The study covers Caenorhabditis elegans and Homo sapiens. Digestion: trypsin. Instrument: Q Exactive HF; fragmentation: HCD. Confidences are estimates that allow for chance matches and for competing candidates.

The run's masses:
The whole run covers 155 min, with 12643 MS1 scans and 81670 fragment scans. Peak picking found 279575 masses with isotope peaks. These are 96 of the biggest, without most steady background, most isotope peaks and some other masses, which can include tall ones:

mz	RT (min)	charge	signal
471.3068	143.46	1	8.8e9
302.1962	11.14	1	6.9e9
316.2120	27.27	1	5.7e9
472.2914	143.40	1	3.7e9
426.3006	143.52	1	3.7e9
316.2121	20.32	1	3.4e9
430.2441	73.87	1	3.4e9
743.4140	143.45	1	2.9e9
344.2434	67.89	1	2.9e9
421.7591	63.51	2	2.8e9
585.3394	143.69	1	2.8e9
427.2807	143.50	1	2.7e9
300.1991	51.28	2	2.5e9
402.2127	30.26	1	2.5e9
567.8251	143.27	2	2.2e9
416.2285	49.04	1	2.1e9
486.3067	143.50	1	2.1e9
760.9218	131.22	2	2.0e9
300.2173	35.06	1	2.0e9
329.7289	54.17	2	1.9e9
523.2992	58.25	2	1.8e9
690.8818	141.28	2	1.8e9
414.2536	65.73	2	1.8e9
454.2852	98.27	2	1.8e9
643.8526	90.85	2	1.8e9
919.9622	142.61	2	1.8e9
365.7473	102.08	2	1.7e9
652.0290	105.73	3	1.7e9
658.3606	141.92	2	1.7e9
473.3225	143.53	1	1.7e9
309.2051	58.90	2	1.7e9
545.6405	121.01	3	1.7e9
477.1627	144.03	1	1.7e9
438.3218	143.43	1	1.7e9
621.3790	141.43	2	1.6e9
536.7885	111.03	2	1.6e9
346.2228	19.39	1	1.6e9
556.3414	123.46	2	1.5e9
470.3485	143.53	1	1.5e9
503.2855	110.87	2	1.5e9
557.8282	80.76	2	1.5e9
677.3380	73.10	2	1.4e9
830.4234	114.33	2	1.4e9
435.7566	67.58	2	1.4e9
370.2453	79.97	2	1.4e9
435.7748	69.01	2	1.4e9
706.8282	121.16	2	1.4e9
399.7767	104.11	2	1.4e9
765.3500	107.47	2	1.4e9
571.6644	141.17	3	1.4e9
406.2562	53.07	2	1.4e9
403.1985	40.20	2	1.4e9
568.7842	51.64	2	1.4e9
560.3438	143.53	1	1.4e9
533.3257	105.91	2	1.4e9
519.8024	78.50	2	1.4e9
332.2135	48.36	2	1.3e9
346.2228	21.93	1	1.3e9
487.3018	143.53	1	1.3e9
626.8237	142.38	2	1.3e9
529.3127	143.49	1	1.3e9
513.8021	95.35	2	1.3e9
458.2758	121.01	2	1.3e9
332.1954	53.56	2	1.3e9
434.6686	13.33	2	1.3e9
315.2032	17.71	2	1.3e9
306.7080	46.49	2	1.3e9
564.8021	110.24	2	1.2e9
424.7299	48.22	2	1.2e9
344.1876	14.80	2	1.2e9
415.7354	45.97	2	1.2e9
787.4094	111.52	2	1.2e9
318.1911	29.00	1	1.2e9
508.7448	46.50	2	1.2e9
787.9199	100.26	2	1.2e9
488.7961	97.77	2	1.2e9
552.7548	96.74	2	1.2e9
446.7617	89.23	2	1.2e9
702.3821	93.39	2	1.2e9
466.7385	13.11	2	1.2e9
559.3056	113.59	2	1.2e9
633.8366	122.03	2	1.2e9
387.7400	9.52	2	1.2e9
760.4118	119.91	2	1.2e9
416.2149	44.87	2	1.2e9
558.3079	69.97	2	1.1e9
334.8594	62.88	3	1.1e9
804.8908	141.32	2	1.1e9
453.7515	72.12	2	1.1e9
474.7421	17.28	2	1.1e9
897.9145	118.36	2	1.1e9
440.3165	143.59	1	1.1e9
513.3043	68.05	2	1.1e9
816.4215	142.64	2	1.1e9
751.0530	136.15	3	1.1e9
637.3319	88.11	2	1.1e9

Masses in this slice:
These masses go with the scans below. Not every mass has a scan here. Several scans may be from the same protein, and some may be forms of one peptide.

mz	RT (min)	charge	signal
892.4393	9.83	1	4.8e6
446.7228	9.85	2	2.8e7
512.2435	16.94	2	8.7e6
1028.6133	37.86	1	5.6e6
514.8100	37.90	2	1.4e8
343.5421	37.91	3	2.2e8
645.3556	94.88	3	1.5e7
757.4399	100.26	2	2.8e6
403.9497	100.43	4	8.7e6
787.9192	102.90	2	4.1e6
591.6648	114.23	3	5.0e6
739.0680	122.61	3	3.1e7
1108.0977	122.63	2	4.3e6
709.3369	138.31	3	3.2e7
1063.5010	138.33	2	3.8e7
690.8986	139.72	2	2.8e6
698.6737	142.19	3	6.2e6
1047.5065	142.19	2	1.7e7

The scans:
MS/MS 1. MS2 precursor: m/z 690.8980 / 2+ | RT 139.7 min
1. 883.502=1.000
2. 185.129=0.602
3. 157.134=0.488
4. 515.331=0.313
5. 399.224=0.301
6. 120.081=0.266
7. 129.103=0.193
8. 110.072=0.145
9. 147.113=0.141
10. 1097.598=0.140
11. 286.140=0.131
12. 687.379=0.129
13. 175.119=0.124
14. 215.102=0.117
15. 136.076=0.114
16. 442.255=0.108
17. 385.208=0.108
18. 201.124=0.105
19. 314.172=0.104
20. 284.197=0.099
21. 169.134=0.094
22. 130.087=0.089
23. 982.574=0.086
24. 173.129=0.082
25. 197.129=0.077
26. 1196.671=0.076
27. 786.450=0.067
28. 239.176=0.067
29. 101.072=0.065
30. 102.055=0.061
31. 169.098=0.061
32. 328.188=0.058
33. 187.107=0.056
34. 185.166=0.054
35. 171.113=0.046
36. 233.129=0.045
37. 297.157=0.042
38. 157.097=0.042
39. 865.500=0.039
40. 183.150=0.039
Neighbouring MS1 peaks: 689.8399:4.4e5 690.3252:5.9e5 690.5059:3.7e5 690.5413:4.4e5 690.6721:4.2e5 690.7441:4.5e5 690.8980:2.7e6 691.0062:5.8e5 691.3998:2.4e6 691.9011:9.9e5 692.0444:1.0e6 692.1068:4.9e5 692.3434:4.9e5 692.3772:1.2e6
Fragment assignments: internal VG-CO 129.103; internal VG 157.097; a2+ 157.134; internal VP-CO 169.134; internal GL 171.113; y1+ 175.119; b2+ 185.129; internal VD-CO 187.107; internal VP 197.129; internal VD 215.102; b3+ 284.197; internal DGL 286.140; internal VDV 314.172; internal IVD 328.188; b4+ 399.224; y9++ 442.255; y5+ 515.331; y7+ 687.379; y8+ 786.450; y9+ 883.502; y10+ 982.574; y11+ 1097.598; y12+ 1196.671
Putative peptide: AIVDVPVGDGLLGR 0.99
Source protein: ATP synthase subunit alpha, mitochondrial (atp-1, Q9XXK1)

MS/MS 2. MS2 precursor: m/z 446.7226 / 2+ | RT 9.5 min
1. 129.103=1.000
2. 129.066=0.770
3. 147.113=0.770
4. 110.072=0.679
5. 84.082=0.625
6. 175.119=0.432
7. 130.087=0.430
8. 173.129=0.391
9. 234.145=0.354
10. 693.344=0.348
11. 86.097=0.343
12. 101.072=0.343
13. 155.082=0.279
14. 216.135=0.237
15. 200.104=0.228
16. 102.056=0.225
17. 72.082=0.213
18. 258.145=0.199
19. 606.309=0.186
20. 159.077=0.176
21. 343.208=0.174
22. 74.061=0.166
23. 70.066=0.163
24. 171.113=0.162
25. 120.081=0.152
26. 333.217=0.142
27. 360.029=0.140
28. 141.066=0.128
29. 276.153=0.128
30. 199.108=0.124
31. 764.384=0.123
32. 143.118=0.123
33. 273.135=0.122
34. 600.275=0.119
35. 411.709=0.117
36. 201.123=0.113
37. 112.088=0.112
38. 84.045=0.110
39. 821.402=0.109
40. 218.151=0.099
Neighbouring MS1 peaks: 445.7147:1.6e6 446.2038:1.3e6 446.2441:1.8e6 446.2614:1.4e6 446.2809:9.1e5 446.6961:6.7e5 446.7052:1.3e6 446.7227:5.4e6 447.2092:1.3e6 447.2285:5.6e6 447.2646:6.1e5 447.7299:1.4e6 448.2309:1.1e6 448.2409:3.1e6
Fragment assignments: imm. V 72.082; imm. E-H2O 84.045; imm. K-NH3 84.082; a2+ 101.072; imm. E 102.056; b2+ 129.066; y1-H2O+ 129.103; y1-NH3+ 130.087; y1+ 147.113; b3+ 200.104; y2-H2O+ 216.135; y2+ 234.145; y3+ 333.217; y6+ 606.309; y7+ 693.344; y8+ 764.384; y9+ 821.402
Putative peptide: AGASGSEVSK 0.99
Source protein: ATP synthase subunit alpha, mitochondrial (atp-1, Q9XXK1)

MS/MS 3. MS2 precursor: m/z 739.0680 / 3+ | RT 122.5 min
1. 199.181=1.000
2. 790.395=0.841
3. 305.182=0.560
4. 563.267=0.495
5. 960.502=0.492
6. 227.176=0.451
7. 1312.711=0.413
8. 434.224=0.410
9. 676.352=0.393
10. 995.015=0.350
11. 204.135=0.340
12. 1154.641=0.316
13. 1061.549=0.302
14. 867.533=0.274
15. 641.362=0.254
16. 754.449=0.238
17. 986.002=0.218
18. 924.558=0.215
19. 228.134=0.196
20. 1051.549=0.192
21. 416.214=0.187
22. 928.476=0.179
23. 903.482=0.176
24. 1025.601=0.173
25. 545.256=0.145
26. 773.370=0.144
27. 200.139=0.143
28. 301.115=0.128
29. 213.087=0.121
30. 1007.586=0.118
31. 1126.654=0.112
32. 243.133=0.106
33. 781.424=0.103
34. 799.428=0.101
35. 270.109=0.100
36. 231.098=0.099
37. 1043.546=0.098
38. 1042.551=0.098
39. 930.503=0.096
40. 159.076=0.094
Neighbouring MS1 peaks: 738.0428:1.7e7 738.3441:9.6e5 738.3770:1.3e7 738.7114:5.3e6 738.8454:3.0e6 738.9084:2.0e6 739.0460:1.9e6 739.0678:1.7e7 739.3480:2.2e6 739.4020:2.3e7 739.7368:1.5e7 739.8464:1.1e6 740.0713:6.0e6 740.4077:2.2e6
Fragment assignments: internal GT 159.076; a2+ 199.181; internal IN-CO 200.139; y2+ 204.135; internal TE-H2O 213.087; b2+ 227.176; internal IN 228.134; internal TE 231.098; internal LE 243.133; y3+ 305.182; y4-H2O+ 416.214; y4+ 434.224; y5-H2O+ 545.256; y5+ 563.267; b5+ 641.362; y6+ 676.352; b6+ 754.449; y7-NH3+ 773.370; y7+ 790.395; b7+ 867.533; y8+ 903.482; b8+ 924.558; y9+ 960.502; y18-H2O++ 986.002; y18++ 995.015; b9-H2O+ 1007.586; b9+ 1025.601; y19-H2O++ 1042.551; y10-H2O+ 1043.546; y19++ 1051.549; y10+ 1061.549; a10+ 1126.654; b10+ 1154.641; b12+ 1312.711
Putative peptide: ILEERILGTETGINLEETGK 0.99
Source protein: ATP synthase subunit alpha, mitochondrial (atp-1, Q9XXK1)

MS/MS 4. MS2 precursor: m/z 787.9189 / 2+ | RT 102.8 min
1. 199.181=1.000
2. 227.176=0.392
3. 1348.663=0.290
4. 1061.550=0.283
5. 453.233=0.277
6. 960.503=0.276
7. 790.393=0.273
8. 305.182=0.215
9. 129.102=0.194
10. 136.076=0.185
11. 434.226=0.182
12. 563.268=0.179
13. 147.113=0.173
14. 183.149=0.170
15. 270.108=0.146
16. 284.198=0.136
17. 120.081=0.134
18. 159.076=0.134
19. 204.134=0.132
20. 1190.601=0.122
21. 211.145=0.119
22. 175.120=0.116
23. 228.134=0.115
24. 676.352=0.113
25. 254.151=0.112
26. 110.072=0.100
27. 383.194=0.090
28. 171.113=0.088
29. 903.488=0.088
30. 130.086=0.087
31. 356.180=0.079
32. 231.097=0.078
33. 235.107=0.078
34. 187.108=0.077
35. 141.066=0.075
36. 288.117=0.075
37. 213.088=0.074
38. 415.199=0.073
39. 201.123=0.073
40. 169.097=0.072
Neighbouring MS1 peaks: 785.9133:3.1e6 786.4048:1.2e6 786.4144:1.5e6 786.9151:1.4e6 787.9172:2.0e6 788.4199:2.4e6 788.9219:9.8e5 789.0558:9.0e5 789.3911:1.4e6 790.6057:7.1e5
Relative to scan 3, the neutral mass is about 640.36 Da lighter. Shared peaks include scan 3's y3+, y4+, y5+, y6+, y7+, y8+, y9+ and y10+. Shifted by that mass: that scan's b8+ to 284.198 (b3+ here).
Fragment assignments: y1-H2O+ 129.102; y1-NH3+ 130.086; internal GT-H2O 141.066; y1+ 147.113; internal GT 159.076; internal LG 171.113; y2-NH3+ 187.108; a2+ 199.181; y2+ 204.134; internal TE-H2O 213.088; b2+ 227.176; internal IN 228.134; internal TE 231.097; internal GTE-H2O 270.108; b3+ 284.198; internal GTE 288.117; y3+ 305.182; y4+ 434.226; y5+ 563.268; y6+ 676.352; y7+ 790.393; y8+ 903.488; y9+ 960.503; y10+ 1061.550; y11+ 1190.601; y13+ 1348.663
Putative peptide: ILGTETGINLEETGK 0.99
Source protein: ATP synthase subunit alpha, mitochondrial (atp-1, Q9XXK1)

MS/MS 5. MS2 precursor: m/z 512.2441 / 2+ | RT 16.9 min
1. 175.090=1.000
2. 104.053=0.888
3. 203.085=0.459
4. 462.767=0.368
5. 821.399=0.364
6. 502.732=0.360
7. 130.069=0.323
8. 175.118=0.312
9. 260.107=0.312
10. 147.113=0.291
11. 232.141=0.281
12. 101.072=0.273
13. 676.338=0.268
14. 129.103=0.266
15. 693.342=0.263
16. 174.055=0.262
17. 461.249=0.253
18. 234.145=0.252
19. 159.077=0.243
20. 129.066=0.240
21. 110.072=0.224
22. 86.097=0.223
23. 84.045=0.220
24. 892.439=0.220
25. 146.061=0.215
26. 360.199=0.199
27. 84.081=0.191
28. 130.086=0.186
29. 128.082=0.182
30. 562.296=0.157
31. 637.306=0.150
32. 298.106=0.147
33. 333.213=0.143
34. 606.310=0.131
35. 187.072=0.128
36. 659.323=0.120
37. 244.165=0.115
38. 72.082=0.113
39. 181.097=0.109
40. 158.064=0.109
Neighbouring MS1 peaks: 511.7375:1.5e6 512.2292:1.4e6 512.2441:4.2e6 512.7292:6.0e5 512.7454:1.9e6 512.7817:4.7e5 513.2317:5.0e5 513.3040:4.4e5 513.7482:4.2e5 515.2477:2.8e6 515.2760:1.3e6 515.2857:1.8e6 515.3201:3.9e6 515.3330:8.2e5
Relative to scan 2, this peptide measures about 131.04 Da heavier. Shared peaks include scan 2's y1+, y2+, y3+, y6+, y7+ and y9+. Shifted by that mass: scan 2's b2+ to 260.107 (b3+ here).
Fragment assignments: imm. V 72.082; imm. E-H2O 84.045; imm. K-NH3 84.081; internal AG-CO 101.072; imm. M 104.053; internal AG 129.066; y1-H2O+ 129.103; y1-NH3+ 130.086; y1+ 147.113; internal AS 159.077; a2+ 175.090; b2+ 203.085; y2+ 234.145; b3+ 260.107; y3+ 333.213; y6+ 606.310; y7+ 693.342; y9+ 821.399; y10+ 892.439
Putative peptide: MAGASGSEVSK 0.99
Source protein: ATP synthase subunit alpha, mitochondrial (atp-1, Q9XXK1)

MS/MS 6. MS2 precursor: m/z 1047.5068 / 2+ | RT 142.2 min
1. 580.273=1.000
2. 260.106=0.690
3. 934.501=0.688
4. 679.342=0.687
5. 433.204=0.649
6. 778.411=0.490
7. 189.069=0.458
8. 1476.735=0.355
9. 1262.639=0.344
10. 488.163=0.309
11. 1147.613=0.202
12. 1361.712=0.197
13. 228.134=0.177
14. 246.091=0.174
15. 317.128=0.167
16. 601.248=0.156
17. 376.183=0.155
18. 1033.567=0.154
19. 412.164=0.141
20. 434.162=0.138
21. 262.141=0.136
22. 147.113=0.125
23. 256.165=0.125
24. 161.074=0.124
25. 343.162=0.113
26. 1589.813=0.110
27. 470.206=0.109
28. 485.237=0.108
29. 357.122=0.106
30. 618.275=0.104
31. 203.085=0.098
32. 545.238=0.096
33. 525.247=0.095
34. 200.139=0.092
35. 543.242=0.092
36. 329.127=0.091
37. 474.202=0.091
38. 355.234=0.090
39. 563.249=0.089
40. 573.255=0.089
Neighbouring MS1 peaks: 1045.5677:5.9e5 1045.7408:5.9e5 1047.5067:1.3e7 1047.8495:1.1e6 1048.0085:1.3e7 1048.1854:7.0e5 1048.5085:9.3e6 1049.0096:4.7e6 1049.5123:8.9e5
Fragment assignments: y1+ 147.113; a2+ 161.074; b2+ 189.069; internal NL-CO 200.139; internal MA 203.085; internal NL 228.134; internal MN 246.091; internal VGV 256.165; b3+ 260.106; y2+ 262.141; internal AMN 317.128; internal NLD 343.162; internal VGVV 355.234; y3+ 376.183; y4+ 433.204; internal MNLD 474.202; b5-NH3+ 488.163; y5-NH3+ 563.249; y5+ 580.273; b6-NH3+ 601.248; b6+ 618.275; y6+ 679.342; y7+ 778.411; y9+ 934.501; y10+ 1033.567; y11+ 1147.613; y12+ 1262.639; y13+ 1361.712; y14+ 1476.735; y15+ 1589.813
Putative peptide: GMAMNLDVDNVGVVVFGNDK 0.99
Source protein: ATP synthase subunit alpha, mitochondrial (atp-1, Q9XXK1)

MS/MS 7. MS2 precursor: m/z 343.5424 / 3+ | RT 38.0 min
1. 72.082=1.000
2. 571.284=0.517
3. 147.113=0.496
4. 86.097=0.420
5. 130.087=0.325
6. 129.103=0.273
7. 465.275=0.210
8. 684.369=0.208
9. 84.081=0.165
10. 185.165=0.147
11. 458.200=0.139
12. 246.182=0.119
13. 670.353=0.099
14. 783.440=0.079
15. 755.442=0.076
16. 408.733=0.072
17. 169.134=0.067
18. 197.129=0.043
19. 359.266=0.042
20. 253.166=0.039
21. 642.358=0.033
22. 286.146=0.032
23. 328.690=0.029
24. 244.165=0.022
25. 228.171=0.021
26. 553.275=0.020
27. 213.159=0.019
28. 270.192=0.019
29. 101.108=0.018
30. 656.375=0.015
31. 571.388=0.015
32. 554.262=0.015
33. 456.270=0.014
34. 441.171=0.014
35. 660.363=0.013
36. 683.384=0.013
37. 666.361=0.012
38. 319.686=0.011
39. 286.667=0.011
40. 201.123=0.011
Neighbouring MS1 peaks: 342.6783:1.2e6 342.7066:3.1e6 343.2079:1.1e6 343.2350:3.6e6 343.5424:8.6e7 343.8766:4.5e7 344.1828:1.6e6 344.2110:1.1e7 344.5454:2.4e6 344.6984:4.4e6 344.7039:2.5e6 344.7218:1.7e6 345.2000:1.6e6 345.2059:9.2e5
Fragment assignments: imm. V 72.082; imm. K-NH3 84.081; imm. L/I 86.097; imm. K 101.108; y1-H2O+ 129.103; y1-NH3+ 130.087; y1+ 147.113; a2+ 185.165; b2+ 213.159; y2-H2O+ 228.171; y2+ 246.182; internal IR 270.192; y3+ 359.266; y7++ 408.733; y8-H2O++ 456.270; internal REGD 458.200; y8++ 465.275; a6+ 642.358; y6+ 660.363; b6+ 670.353; a7+ 755.442; b7+ 783.440
Putative peptide: VIREGDIVK 0.99
Source protein: ATP synthase subunit alpha, mitochondrial (atp-1, Q9XXK1)

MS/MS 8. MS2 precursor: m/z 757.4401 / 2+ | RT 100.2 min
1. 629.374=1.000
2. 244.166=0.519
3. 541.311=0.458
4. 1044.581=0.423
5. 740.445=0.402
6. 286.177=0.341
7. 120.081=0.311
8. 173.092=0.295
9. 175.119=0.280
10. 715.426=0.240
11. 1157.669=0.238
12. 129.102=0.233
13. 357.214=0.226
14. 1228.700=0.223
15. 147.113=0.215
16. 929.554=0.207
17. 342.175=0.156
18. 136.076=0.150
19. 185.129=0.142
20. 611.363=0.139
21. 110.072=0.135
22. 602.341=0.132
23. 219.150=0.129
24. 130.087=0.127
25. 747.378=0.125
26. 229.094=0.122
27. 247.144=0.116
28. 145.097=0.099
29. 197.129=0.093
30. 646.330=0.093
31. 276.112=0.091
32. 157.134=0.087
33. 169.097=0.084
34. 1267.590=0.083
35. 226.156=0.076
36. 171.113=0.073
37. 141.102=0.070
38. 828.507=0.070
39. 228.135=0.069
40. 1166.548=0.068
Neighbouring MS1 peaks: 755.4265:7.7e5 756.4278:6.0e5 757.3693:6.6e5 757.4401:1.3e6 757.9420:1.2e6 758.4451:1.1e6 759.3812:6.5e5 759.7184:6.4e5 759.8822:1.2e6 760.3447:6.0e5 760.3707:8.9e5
Fragment assignments: a2+ 145.097; b2+ 173.092; y1+ 175.119; b3+ 286.177; b4+ 357.214; internal INQK(+57.02) 541.311; y4+ 602.341; y5+ 715.426; y6+ 828.507; y7+ 929.554; y8+ 1044.581; y9+ 1157.669; y10+ 1228.700
Putative peptide: TAIAIDTIINQK(+57.02)R 0.70
Source protein: ATP synthase subunit alpha, mitochondrial (atp-1, Q9XXK1), if the peptide is right

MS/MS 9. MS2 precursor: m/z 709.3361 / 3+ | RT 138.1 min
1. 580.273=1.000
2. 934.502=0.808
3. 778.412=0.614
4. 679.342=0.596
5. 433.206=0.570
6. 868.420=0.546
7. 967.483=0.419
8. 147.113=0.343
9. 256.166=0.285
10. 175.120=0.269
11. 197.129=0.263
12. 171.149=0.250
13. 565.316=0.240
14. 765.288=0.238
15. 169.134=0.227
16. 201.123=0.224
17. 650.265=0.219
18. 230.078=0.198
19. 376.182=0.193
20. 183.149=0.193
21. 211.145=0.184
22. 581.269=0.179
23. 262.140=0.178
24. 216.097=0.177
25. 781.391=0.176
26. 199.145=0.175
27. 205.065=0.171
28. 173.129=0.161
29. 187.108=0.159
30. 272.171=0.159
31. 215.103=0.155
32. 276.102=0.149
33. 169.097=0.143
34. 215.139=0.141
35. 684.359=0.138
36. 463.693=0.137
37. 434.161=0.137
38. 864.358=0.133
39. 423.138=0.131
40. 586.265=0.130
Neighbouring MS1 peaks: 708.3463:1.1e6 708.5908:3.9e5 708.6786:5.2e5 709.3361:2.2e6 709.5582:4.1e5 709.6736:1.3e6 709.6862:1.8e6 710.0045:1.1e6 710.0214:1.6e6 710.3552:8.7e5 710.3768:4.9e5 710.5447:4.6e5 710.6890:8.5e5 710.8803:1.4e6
Relative to scan 6, the neutral mass is about 31.99 Da heavier. The peaks in common include scan 6's y1+, y2+, y3+, y4+, y5+, y6+, y7+ and y9+. Shifted by that mass: scan 6's b6+ to 650.265.
Fragment assignments: y1+ 147.113; internal VV-CO 171.149; internal DV-CO 187.108; internal VV 199.145; b2+ 205.065; internal DV 215.103; internal DN 230.078; internal VGV 256.166; y2+ 262.140; b3+ 276.102; y3+ 376.182; b4+ 423.138; y4+ 433.206; y5+ 580.273; b6-CH4SO+ 586.265; b6+ 650.265; y6+ 679.342; b7+ 765.288; y7+ 778.412; b8+ 864.358; y9+ 934.502
Putative peptide: GM(+15.99)AM(+15.99)NLDVDNVGVVVFGNDK 0.99
Source protein: ATP synthase subunit alpha, mitochondrial (atp-1, Q9XXK1)

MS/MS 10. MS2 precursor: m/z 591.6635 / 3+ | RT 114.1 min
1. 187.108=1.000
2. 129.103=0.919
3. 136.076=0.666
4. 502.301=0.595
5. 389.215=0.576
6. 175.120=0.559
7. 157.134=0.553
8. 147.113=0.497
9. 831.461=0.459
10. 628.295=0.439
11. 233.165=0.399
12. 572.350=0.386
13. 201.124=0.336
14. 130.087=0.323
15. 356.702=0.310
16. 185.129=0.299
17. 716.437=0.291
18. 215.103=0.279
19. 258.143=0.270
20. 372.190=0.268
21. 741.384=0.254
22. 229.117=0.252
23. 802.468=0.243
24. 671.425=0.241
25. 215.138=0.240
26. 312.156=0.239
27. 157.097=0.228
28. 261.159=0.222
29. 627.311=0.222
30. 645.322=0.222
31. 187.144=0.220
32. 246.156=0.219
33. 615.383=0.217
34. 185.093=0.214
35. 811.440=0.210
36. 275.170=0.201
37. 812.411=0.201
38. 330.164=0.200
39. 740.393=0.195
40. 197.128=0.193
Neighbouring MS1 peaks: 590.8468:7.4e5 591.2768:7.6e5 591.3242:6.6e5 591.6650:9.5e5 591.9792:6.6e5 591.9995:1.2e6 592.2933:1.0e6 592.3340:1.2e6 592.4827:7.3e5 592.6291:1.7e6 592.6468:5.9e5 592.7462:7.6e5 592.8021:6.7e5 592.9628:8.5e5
Fragment assignments: y1-H2O+ 129.103; y1-NH3+ 130.087; y1+ 147.113; y2-NH3+ 258.143; y2+ 275.170; internal IDT-H2O 312.156; internal IDT 330.164; y3-NH3+ 372.190; y3+ 389.215; y4+ 502.301; y5+ 615.383; b6-H2O+ 627.311; b6-NH3+ 628.295; b6+ 645.322; y6+ 716.437; b7-H2O+ 740.393; b7-NH3+ 741.384; b8-H2O+ 811.440; b8-NH3+ 812.411; y7+ 831.461
Putative peptide: QTGK(+58.01)TAIAIDTIINQK 0.70
Source protein: ATP synthase subunit alpha, mitochondrial (atp-1, Q9XXK1), if the peptide is right

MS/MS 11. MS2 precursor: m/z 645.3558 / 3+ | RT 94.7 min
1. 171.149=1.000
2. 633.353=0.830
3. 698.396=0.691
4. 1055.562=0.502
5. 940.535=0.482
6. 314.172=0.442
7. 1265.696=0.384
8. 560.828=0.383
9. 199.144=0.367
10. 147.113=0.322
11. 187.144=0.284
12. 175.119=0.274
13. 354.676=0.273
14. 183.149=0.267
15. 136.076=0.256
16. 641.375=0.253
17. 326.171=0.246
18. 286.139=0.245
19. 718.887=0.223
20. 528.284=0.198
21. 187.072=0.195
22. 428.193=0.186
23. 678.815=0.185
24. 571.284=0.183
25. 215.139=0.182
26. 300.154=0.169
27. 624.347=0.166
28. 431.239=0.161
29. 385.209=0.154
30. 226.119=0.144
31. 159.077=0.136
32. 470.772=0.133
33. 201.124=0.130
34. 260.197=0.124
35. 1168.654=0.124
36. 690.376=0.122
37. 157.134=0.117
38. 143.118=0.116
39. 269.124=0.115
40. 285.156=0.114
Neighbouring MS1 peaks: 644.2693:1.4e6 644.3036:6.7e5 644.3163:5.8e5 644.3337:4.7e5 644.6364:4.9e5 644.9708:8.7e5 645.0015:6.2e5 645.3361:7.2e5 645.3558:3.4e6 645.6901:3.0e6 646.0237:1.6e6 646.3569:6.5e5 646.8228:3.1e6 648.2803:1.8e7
Fragment assignments: internal DA-CO 159.077; a2+ 171.149; y1+ 175.119; internal DA 187.072; b2+ 199.144; internal GNP 269.124; internal LGN 285.156; internal VDA 286.139; internal DAL 300.154; b3+ 314.172; internal PID 326.171; b4+ 385.209; y4+ 431.239; y9++ 470.772; y10++ 528.284; y6-NH3+ 624.347; y12++ 633.353; y6+ 641.375; y13++ 690.376; y7+ 698.396; y14++ 718.887; y9+ 940.535; y10+ 1055.562; y11+ 1168.654; y12+ 1265.696
Putative peptide: VVDALGNPIDGK(+57.02)GPIANAR 0.75
Source protein: ATP synthase subunit alpha, mitochondrial (atp-1, Q9XXK1), if the peptide is right

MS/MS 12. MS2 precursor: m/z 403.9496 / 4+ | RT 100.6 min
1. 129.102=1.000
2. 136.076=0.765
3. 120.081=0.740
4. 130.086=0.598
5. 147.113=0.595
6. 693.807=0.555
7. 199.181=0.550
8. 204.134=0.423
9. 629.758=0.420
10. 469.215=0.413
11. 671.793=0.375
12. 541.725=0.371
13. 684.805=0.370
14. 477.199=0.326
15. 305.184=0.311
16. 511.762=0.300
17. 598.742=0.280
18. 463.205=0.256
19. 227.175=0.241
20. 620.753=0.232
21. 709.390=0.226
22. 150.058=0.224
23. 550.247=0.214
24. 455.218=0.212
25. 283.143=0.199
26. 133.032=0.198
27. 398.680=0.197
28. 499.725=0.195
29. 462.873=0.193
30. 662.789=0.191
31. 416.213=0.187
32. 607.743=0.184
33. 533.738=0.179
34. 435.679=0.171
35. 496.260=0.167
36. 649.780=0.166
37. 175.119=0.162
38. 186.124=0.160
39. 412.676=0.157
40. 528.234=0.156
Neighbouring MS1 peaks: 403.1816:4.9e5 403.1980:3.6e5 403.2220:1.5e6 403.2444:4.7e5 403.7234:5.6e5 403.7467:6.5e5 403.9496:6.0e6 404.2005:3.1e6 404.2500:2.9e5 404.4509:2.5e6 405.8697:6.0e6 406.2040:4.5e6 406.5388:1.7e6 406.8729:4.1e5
Fragment assignments: y1-H2O+ 129.102; y1-NH3+ 130.086; y1+ 147.113; y2-H2O+ 186.124; a2+ 199.181; y2+ 204.134; b2+ 227.175; y3+ 305.184; y4-H2O+ 416.213; y9++ 499.725; y10++ 550.247; y13-H2O++ 684.805; y13++ 693.807
Putative peptide: ILGTETGINLEETGK and a calcium ion in place of two protons (+37.947 Da), position not fixed by the fragments 0.40
Source protein: ATP synthase subunit alpha, mitochondrial (atp-1, Q9XXK1), if the peptide is right

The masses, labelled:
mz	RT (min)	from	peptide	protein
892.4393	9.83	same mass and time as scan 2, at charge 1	AGASGSEVSK	atp-1
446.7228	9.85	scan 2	AGASGSEVSK	atp-1
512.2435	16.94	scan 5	MAGASGSEVSK	atp-1
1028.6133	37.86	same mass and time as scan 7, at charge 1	VIREGDIVK	atp-1
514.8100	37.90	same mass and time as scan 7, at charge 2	VIREGDIVK	atp-1
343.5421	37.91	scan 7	VIREGDIVK	atp-1
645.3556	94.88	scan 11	VVDALGNPIDGK(+57.02)GPIANAR (uncertain)	atp-1, if the peptide is right
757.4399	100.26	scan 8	TAIAIDTIINQK(+57.02)R (uncertain)	atp-1, if the peptide is right
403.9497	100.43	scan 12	ILGTETGINLEETGK + a calcium ion in place of two protons (+37.947 Da) (site open) (only a guess)	atp-1, if the peptide is right
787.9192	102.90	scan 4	ILGTETGINLEETGK	atp-1
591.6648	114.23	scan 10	QTGK(+58.01)TAIAIDTIINQK (uncertain)	atp-1, if the peptide is right
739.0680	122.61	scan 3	ILEERILGTETGINLEETGK	atp-1
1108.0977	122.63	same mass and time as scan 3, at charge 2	ILEERILGTETGINLEETGK	atp-1
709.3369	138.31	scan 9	GM(+15.99)AM(+15.99)NLDVDNVGVVVFGNDK	atp-1
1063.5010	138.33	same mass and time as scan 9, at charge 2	GM(+15.99)AM(+15.99)NLDVDNVGVVVFGNDK	atp-1
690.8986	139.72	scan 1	AIVDVPVGDGLLGR	atp-1
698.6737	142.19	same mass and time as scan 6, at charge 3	GMAMNLDVDNVGVVVFGNDK	atp-1
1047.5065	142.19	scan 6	GMAMNLDVDNVGVVVFGNDK	atp-1

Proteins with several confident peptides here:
- Scans 1, 2, 3, 4, 5, 6, 7 and 9: 7 peptides of ATP synthase subunit alpha, mitochondrial (atp-1, Q9XXK1). These scans cover residues 28-58, 89-117 and 121-134 of its 538 residues. Scans 8, 10, 11 and 12 may belong here too.